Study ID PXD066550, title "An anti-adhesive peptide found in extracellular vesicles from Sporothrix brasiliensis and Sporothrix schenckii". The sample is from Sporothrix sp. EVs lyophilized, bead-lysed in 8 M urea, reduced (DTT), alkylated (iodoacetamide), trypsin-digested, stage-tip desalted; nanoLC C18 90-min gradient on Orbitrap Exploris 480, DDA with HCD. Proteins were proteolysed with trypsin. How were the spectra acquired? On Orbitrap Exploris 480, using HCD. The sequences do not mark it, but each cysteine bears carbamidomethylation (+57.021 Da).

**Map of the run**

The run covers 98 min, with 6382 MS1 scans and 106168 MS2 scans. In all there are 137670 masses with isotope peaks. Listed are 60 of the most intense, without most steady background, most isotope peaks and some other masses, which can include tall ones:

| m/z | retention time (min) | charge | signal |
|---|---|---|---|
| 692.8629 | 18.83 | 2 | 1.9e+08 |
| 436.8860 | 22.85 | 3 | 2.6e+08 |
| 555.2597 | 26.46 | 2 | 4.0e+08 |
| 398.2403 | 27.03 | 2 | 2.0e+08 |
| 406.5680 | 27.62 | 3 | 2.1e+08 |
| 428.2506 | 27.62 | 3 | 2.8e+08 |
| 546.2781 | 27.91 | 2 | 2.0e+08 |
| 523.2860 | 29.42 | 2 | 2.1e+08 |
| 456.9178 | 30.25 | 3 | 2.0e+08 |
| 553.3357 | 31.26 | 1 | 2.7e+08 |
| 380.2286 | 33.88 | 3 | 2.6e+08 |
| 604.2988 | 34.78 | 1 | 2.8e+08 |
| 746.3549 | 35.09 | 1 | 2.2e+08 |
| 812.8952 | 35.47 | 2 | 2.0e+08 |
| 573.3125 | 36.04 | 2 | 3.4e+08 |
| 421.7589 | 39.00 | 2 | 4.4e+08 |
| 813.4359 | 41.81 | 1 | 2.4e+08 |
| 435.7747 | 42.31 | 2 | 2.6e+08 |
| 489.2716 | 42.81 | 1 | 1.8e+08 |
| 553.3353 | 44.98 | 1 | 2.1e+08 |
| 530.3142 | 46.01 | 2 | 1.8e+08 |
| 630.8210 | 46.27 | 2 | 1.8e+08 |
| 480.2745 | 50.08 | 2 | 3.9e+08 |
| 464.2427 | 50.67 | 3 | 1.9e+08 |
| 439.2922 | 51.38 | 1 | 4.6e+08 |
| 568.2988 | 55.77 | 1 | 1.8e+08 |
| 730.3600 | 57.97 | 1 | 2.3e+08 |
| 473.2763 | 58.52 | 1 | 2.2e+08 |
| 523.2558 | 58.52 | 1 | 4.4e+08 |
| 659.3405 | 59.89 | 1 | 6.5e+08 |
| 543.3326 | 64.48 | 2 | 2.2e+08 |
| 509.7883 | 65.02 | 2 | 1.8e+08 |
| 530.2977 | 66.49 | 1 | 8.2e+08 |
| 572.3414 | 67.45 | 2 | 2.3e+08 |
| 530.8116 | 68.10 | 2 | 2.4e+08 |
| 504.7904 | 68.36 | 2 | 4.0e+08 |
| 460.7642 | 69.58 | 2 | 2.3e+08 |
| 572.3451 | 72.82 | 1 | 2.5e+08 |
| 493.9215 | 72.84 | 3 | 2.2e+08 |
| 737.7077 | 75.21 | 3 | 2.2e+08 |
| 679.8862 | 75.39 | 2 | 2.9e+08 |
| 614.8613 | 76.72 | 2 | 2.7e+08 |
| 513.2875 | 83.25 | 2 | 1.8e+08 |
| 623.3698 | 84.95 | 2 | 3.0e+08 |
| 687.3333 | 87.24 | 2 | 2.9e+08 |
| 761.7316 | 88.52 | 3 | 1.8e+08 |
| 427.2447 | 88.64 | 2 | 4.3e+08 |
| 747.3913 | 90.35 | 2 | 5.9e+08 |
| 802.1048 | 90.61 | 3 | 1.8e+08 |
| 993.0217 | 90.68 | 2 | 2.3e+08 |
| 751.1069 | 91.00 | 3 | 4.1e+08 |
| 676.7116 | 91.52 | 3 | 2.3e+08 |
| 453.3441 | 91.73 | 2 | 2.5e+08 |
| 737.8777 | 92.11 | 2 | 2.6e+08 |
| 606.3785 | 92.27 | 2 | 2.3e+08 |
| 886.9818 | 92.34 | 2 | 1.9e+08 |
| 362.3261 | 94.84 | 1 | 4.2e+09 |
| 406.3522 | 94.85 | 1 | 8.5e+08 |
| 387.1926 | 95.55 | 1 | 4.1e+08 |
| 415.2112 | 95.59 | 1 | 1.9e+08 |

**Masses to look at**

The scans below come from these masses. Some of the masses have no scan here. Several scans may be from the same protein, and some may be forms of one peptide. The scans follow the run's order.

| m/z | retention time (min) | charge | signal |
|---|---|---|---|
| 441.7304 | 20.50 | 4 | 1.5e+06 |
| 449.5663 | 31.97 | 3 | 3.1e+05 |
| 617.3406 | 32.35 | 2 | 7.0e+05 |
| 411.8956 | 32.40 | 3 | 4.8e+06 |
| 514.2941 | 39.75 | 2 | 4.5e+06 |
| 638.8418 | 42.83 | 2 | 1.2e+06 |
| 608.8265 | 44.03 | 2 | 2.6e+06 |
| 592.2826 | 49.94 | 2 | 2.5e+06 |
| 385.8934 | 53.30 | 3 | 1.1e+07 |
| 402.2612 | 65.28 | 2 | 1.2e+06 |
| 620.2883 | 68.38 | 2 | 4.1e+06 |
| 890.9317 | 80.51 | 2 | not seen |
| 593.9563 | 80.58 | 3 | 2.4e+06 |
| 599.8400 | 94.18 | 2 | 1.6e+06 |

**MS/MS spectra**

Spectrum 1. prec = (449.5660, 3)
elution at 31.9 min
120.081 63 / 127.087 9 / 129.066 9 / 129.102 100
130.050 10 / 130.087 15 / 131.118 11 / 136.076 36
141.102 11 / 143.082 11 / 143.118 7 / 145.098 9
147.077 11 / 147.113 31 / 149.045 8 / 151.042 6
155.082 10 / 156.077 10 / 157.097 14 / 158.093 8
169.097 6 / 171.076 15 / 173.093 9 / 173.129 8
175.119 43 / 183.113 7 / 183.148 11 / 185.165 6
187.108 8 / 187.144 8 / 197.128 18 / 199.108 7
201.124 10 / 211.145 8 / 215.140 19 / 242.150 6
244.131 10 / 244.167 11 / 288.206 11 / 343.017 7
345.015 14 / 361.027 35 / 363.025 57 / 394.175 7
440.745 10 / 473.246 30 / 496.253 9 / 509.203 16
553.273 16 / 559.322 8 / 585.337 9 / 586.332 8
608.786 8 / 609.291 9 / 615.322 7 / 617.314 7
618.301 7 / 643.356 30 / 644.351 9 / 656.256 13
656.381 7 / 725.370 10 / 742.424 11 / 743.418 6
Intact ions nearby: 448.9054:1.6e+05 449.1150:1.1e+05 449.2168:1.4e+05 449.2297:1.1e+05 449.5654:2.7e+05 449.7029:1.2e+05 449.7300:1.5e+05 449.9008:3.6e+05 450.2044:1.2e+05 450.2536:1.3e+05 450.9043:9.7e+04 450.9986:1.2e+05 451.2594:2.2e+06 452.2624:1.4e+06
Peak identities:
imm. F: 120.081
y1-NH3+: 158.093
y1+: 175.119
b2+: 242.150
y8++: 496.253
y9++: 553.273
y10-NH3++: 608.786
y10-NH3++ isotope: 609.291
y6-H2O+: 725.370
Proposed peptide: LQNFTAPEDRR, strong
Protein: Protein BFR2 (BFR2, A0ABP0BNM7, Sporothrix eucalyptigena)

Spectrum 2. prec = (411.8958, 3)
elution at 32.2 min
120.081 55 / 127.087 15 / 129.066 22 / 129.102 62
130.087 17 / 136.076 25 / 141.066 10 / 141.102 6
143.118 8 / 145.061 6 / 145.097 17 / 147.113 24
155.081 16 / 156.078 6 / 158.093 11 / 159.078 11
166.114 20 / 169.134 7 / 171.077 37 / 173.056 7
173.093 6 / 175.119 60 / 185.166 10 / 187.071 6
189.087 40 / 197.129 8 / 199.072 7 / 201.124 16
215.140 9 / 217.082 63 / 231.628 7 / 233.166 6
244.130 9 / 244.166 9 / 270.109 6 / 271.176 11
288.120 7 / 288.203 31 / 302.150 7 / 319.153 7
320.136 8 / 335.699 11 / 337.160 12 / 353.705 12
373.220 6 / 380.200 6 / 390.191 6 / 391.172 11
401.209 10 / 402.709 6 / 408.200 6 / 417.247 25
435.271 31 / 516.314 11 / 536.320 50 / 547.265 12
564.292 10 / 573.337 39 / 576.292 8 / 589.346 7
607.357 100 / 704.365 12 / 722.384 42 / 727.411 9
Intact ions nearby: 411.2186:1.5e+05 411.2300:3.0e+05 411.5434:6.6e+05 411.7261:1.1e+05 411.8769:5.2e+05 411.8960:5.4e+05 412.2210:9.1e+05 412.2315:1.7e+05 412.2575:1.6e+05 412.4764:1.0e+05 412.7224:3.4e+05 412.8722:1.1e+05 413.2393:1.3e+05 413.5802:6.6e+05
Peak identities:
y1-NH3+: 158.093
y1+: 175.119
y2-NH3+: 271.176
y2+: 288.203
b3-H2O+: 319.153
b3-NH3+: 320.136
y6++: 335.699
b3+: 337.160
b4-H2O+: 390.191
b4-NH3+: 391.172
b4+: 408.200
y3+: 417.247
y4+: 516.314
b6-NH3+: 547.265
b6+: 564.292
y5+: 573.337
y7+: 727.411
Proposed peptide: QAHAVGPGVELR, very strong
Protein: Mitochondrial import protein 1 (SEPCBS119000_003120, A0ABP0DP46, Sporothrix epigloea)
Likely also present: TDATFIR, charge 2, m/z 412.22; its peaks: b2+ 217.082, b3+ 288.120, y3+ 435.271, y4+ 536.320, y5+ 607.357, y6+ 722.384

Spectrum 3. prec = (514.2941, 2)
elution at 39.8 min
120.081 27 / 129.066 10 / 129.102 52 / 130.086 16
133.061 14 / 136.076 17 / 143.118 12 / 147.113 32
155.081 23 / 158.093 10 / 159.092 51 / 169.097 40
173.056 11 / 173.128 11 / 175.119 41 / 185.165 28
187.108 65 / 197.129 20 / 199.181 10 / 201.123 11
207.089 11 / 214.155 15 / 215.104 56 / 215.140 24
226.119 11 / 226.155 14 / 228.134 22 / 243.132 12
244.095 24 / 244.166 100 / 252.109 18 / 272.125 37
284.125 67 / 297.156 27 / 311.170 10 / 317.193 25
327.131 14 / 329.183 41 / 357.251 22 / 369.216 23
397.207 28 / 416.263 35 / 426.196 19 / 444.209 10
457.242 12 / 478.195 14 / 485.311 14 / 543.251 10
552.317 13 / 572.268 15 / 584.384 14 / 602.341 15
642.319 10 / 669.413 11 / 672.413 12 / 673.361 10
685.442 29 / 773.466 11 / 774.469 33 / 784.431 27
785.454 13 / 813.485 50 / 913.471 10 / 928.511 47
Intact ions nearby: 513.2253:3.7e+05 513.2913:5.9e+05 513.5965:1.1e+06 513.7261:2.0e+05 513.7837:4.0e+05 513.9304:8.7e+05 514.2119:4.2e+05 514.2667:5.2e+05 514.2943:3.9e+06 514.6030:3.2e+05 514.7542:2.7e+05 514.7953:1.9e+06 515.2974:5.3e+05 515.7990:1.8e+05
Peak identities:
y1-H2O+: 129.102
y1-NH3+: 130.086
y1+: 147.113
a2+: 187.108
b2+: 215.104
y2-H2O+: 226.155
internal DGA: 244.095
y2+: 244.166
b3+: 272.125
internal TVQ-H2O: 311.170
internal TVQ: 329.183
y3+: 357.251
b5-H2O+: 426.196
b5+: 444.209
y4+: 485.311
y5+: 584.384
b8+: 784.431
y8+: 813.485
y9+: 928.511
Proposed peptide: VDGATVQIPK, very strong
Protein: Eukaryotic translation initiation factor 3 subunit K (SEUCBS140593_001168, A0ABP0AW26, Sporothrix eucalyptigena)

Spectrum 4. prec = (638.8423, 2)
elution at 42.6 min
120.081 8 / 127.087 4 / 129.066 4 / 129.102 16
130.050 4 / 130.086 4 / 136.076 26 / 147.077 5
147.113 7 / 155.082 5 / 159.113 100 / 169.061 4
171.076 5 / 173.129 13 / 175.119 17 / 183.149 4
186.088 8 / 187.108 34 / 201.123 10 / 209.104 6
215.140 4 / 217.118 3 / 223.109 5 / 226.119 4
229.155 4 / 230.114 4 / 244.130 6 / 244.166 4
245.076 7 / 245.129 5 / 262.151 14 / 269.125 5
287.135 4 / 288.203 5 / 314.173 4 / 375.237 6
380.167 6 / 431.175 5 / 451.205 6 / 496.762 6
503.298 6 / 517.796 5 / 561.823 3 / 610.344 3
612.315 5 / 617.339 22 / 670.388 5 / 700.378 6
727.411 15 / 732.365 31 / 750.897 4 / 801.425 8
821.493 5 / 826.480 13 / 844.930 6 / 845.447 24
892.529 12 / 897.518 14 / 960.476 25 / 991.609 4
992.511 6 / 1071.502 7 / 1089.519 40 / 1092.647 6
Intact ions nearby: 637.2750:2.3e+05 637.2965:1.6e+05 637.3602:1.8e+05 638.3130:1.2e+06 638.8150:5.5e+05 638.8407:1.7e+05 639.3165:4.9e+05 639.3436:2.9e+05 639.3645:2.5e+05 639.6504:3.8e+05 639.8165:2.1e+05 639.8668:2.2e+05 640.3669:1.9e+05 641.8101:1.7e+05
Peak identities:
y1+: 175.119
y2+: 288.203
b3+: 380.167
b4+: 451.205
y10++: 517.796
y6+: 670.388
y7+: 727.411
y8+: 826.480
y9+: 897.518
Proposed peptide: (carb)-QAHAVGPGVELR, weak
Protein: Mitochondrial import protein 1 (SEPCBS119000_003120, A0ABP0DP46, Sporothrix epigloea), if the peptide is right

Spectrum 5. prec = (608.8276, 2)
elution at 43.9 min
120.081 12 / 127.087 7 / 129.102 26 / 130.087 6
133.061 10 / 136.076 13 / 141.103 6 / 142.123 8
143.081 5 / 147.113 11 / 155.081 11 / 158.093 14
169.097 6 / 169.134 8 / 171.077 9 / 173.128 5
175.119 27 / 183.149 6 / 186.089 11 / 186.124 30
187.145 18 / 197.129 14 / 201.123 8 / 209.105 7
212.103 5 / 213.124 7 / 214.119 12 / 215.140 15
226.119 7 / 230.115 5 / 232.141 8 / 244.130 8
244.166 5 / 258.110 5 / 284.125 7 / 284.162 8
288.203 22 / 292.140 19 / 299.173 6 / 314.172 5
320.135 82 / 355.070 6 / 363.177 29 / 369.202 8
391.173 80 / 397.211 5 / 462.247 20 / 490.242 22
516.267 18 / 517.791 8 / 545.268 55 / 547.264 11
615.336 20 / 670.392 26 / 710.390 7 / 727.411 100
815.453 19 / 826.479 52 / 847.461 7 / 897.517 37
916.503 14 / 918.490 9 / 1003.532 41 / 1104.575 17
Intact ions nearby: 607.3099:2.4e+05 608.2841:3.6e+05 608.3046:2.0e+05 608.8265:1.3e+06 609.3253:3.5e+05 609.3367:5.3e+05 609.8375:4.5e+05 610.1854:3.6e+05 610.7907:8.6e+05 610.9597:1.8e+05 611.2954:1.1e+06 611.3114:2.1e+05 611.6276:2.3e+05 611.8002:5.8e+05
Against scan 2, this peptide measures about 17.02 Da lighter. The peaks in common include scan 2's y1+, y2+ and y7+. Moved by the same mass: that scan's b3+ to 320.135, b4+ to 391.173, b6+ to 547.264.
Peak identities:
a2+: 155.081
y1-NH3+: 158.093
y1+: 175.119
internal AH: 209.105
internal GPG: 212.103
y2+: 288.203
a3+: 292.140
b3+: 320.135
a4+: 363.177
b4+: 391.173
a5+: 462.247
b5+: 490.242
y10++: 517.791
b6+: 547.264
y6+: 670.392
y7-NH3+: 710.390
y7+: 727.411
y8+: 826.479
y9+: 897.517
Proposed peptide: (pyro)-QAHAVGPGVELR, very strong
Protein: Mitochondrial import protein 1 (SEPCBS119000_003120, A0ABP0DP46, Sporothrix epigloea)

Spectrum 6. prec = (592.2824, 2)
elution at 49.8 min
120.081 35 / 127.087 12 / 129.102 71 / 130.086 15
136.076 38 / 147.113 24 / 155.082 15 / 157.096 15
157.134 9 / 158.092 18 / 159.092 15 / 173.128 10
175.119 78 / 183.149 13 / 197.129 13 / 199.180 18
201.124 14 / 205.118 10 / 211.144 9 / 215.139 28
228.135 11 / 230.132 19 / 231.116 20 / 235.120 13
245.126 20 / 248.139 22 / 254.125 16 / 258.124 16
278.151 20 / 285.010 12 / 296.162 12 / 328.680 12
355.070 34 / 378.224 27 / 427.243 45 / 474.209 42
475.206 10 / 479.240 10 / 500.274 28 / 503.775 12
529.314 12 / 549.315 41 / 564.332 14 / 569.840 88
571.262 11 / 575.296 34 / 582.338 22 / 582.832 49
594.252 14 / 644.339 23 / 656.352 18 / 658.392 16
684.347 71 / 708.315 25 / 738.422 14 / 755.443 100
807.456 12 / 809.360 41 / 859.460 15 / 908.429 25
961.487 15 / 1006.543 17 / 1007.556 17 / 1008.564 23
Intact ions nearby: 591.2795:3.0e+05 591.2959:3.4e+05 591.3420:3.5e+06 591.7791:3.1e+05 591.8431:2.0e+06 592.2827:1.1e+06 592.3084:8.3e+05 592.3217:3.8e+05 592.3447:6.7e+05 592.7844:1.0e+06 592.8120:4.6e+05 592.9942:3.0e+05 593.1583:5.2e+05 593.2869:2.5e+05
Peak identities:
imm. F: 120.081
y1-H2O+: 129.102
y1-NH3+: 130.086
y1+: 147.113
imm. W: 159.092
a2+: 248.139
b2-H2O+: 258.124
y6+: 708.315
y7+: 809.360
y8+: 908.429
Proposed peptide: QFVTGTCGWK, strong
Protein: Eukaryotic translation initiation factor 3 subunit K (SEUCBS140593_001168, A0ABP0AW26, Sporothrix eucalyptigena)

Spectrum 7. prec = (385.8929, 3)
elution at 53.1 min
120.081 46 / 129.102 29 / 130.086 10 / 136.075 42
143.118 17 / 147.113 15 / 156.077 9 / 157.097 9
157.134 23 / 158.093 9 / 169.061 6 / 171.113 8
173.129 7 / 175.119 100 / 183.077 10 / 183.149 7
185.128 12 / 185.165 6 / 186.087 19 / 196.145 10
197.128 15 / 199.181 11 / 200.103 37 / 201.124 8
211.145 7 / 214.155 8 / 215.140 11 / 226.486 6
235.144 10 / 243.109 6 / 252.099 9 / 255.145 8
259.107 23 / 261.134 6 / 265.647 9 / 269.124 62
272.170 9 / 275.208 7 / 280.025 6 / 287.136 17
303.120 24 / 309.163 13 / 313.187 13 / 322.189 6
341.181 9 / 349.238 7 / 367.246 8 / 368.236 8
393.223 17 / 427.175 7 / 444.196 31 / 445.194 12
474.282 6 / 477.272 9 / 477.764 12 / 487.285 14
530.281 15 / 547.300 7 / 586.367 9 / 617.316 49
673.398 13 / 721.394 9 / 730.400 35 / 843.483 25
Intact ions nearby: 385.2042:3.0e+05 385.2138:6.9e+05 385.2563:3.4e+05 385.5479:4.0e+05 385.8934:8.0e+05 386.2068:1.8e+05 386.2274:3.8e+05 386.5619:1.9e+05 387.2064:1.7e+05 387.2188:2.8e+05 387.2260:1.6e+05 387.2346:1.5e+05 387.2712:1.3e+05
Peak identities:
imm. F: 120.081
a2+: 157.134
y1-NH3+: 158.093
y1+: 175.119
b2+: 185.128
y4++: 265.647
y5++: 309.163
b3+: 313.187
y2+: 322.189
y3+: 393.223
y8-H2O++: 477.272
y8-NH3++: 477.764
y4+: 530.281
y5+: 617.316
y6+: 730.400
y7+: 843.483
Proposed peptide: IAQLISHAFR, very strong
Protein: Eukaryotic translation initiation factor 3 subunit K (SEUCBS140593_001168, A0ABP0AW26, Sporothrix eucalyptigena)

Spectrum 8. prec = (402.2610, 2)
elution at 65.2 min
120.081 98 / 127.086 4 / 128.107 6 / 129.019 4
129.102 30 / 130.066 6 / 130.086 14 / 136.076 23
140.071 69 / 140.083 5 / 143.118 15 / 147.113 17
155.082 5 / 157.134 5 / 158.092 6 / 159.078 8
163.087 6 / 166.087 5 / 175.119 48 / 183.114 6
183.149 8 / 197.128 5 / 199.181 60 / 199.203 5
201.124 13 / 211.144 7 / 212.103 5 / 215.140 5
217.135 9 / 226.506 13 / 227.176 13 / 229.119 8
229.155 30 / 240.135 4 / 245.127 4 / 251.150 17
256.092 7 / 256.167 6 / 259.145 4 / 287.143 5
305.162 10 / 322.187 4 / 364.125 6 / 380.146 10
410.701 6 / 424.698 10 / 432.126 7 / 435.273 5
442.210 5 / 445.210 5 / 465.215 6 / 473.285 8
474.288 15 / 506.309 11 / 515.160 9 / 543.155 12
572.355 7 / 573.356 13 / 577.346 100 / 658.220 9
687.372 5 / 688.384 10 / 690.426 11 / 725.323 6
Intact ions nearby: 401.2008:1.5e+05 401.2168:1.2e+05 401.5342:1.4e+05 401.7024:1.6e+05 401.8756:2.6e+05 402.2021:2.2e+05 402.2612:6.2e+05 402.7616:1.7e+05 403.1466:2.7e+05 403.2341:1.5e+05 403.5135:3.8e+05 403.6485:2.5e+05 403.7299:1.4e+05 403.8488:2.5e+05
Peak identities:
imm. F: 120.081
y1-NH3+: 158.092
y1+: 175.119
a2+: 199.181
b2+: 227.176
internal IAA: 256.167
y2-NH3+: 305.162
y2+: 322.187
y3+: 435.273
y4+: 506.309
y5+: 577.346
y6+: 690.426
Proposed peptide: IIAAIFR, very strong
Protein: SigF-like NTF2-like domain-containing protein (SEPCBS119000_005907, A0ABP0E039, Sporothrix epigloea)

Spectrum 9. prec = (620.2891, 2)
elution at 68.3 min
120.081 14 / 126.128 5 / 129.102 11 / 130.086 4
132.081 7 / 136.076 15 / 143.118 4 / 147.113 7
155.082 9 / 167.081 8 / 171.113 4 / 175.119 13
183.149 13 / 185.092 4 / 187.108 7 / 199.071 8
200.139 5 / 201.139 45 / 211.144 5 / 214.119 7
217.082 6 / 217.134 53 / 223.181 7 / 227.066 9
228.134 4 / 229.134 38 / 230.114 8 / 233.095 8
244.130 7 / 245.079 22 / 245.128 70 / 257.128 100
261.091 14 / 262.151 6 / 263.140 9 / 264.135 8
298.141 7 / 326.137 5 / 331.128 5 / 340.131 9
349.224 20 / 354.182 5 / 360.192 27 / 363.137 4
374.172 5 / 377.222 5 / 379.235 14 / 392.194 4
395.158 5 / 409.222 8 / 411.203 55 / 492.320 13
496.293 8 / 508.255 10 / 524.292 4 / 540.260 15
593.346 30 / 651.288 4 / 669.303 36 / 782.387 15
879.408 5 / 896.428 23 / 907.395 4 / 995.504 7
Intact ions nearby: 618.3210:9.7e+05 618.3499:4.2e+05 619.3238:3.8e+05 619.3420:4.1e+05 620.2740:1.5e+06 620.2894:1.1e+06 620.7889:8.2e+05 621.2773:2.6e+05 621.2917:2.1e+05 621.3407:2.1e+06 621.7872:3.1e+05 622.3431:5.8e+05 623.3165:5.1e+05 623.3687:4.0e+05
Peak identities:
imm. F: 120.081
y1+: 175.119
a2+: 217.082
b2-H2O+: 227.066
b2+: 245.079
b3-H2O+: 326.137
y4+: 540.260
y5-H2O+: 651.288
y5+: 669.303
y6+: 782.387
y7-NH3+: 879.408
y7+: 896.428
y8+: 995.504
Proposed peptide: EDVNIEM(ox)FAR, very strong
Protein: Eukaryotic translation initiation factor 3 subunit K (SEUCBS140593_001168, A0ABP0AW26, Sporothrix eucalyptigena)

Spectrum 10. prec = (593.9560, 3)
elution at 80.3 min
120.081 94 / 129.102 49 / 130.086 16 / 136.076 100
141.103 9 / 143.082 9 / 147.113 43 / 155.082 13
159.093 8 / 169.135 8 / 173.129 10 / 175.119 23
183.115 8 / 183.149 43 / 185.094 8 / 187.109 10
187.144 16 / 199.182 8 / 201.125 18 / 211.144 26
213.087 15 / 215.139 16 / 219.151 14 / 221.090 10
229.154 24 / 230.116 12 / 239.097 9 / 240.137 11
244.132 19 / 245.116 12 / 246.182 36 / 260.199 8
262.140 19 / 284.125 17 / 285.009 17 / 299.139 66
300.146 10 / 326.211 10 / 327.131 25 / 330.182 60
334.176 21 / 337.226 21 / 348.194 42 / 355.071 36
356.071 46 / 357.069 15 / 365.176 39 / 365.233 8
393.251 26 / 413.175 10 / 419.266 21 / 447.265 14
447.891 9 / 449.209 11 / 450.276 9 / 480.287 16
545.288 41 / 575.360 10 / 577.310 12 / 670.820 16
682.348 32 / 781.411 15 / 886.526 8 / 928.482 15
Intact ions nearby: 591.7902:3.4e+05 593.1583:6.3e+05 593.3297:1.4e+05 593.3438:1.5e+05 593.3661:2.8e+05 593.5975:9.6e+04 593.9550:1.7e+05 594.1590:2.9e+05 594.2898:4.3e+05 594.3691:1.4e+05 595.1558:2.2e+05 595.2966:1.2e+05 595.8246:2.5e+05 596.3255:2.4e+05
Peak identities:
imm. F: 120.081
imm. Y: 136.076
y1+: 175.119
internal PDA: 284.125
a2+: 299.139
b2+: 327.131
y4+: 545.288
y11++: 670.820
y5+: 682.348
y6+: 781.411
y7+: 928.482
Proposed peptide: YYLPDAEFVHPLCR, very strong
Protein: SigF-like NTF2-like domain-containing protein (SEPCBS119000_005907, A0ABP0E039, Sporothrix epigloea)

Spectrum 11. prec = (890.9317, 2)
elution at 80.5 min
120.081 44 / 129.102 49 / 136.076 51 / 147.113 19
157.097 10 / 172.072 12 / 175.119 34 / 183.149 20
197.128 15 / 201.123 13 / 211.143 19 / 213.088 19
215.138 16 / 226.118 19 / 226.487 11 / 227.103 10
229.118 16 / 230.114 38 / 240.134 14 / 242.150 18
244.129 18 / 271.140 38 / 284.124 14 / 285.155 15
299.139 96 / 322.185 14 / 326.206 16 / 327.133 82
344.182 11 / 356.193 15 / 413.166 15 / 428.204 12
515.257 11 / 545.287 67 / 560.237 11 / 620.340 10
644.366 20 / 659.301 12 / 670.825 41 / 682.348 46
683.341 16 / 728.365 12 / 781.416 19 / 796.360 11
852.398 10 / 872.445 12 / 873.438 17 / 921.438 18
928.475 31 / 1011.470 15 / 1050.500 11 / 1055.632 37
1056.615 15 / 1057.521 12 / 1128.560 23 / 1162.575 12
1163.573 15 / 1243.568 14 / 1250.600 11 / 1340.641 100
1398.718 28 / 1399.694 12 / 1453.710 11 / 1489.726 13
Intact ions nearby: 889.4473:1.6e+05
Peak identities:
imm. F: 120.081
imm. Y: 136.076
y1+: 175.119
internal LP-CO: 183.149
internal LP: 211.143
internal PD: 213.088
internal PDA: 284.124
a2+: 299.139
b2+: 327.133
internal PDAE: 413.166
y4+: 545.287
internal PDAEF: 560.237
internal PDAEFV: 659.301
y11++: 670.825
y5+: 682.348
y6+: 781.416
y7+: 928.475
y8+: 1057.521
y9+: 1128.560
y11+: 1340.641
y12+: 1453.710
Proposed peptide: YYLPDAEFVHPLCR selected as M+1, very strong
Protein: SigF-like NTF2-like domain-containing protein (SEPCBS119000_005907, A0ABP0E039, Sporothrix epigloea)

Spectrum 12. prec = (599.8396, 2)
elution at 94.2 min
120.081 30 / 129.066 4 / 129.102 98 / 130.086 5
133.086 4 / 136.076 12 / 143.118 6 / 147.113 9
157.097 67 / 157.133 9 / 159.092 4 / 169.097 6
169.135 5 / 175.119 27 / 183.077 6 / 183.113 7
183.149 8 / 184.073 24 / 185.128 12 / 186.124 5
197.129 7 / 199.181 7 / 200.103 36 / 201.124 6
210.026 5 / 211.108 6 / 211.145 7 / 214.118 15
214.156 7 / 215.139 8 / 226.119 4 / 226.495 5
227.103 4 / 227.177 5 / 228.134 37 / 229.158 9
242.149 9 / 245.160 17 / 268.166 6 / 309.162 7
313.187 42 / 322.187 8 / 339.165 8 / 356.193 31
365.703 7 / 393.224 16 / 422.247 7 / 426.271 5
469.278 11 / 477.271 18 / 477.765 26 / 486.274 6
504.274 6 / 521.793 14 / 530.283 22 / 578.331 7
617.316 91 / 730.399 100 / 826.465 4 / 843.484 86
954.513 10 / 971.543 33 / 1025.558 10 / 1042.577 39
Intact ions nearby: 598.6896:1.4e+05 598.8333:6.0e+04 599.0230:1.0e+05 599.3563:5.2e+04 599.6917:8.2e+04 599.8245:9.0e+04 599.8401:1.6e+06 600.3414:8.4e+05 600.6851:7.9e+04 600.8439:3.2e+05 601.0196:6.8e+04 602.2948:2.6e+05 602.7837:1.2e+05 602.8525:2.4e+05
Against scan 7, this peptide measures about 43.01 Da heavier. Shared peaks include that scan's y1+, y2+, y3+, y4+, y5+, y5++, y6+ and y7+. Moved by the same mass: scan 7's b2+ to 228.134, b3+ to 356.193.
Peak identities:
imm. F: 120.081
a1+: 129.102
b1+: 157.097
y1+: 175.119
internal IS-H2O: 183.113
internal LI-CO: 199.181
internal AQ: 200.103
internal IS: 201.124
internal QL-CO: 214.156
internal LI: 227.177
b2+: 228.134
internal QL: 242.149
y5++: 309.162
internal AQL: 313.187
y2+: 322.187
b3-NH3+: 339.165
b3+: 356.193
y6++: 365.703
y3+: 393.224
y7++: 422.247
internal AQLI: 426.271
b4+: 469.278
y8-H2O++: 477.271
y8-NH3++: 477.765
y8++: 486.274
b9-NH3++: 504.274
y9++: 521.793
y4+: 530.283
y5+: 617.316
y6+: 730.399
y7-NH3+: 826.465
y7+: 843.484
y8-NH3+: 954.513
y8+: 971.543
y9-NH3+: 1025.558
y9+: 1042.577
Proposed peptide: (carb)-IAQLISHAFR, strong
Protein: Eukaryotic translation initiation factor 3 subunit K (SEUCBS140593_001168, A0ABP0AW26, Sporothrix eucalyptigena)

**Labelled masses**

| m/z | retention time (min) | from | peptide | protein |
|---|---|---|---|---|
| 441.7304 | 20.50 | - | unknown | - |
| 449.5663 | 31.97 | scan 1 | LQNFTAPEDRR | BFR2 |
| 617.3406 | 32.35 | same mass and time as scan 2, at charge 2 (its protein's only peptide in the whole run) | QAHAVGPGVELR | Mitochondrial import protein 1 (A0ABP0DP46) (rests on one peptide) |
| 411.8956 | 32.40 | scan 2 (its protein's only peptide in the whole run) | QAHAVGPGVELR | Mitochondrial import protein 1 (A0ABP0DP46) (rests on one peptide) |
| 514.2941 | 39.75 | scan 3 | VDGATVQIPK | Eukaryotic translation initiation factor 3 subunit K (A0ABP0AW26) |
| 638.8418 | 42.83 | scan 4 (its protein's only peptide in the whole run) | (carb)-QAHAVGPGVELR (only a guess) | Mitochondrial import protein 1 (A0ABP0DP46), if the peptide is right (rests on one peptide) |
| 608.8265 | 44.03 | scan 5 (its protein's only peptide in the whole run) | (pyro)-QAHAVGPGVELR | Mitochondrial import protein 1 (A0ABP0DP46) (rests on one peptide) |
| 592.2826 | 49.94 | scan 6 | QFVTGTCGWK | Eukaryotic translation initiation factor 3 subunit K (A0ABP0AW26) |
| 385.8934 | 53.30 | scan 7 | IAQLISHAFR | Eukaryotic translation initiation factor 3 subunit K (A0ABP0AW26) |
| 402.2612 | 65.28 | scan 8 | IIAAIFR | SigF-like NTF2-like domain-containing protein (A0ABP0E039) |
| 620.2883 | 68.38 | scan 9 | EDVNIEM(ox)FAR | Eukaryotic translation initiation factor 3 subunit K (A0ABP0AW26) |
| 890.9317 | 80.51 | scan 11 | YYLPDAEFVHPLCR selected as M+1 | SigF-like NTF2-like domain-containing protein (A0ABP0E039) |
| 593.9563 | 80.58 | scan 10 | YYLPDAEFVHPLCR | SigF-like NTF2-like domain-containing protein (A0ABP0E039) |
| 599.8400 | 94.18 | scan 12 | (carb)-IAQLISHAFR | Eukaryotic translation initiation factor 3 subunit K (A0ABP0AW26) |

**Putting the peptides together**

- Scans 3, 6, 7, 9 and 12: 4 peptides of Eukaryotic translation initiation factor 3 subunit K (SEUCBS140593_001168, A0ABP0AW26, Sporothrix eucalyptigena). These scans cover residues 162-171, 191-210 and 223-232 of its 242 residues.
- Scans 8, 10 and 11: 2 peptides of SigF-like NTF2-like domain-containing protein (SEPCBS119000_005907, A0ABP0E039, Sporothrix epigloea). These scans cover residues 30-43 and 67-73 of its 247 residues.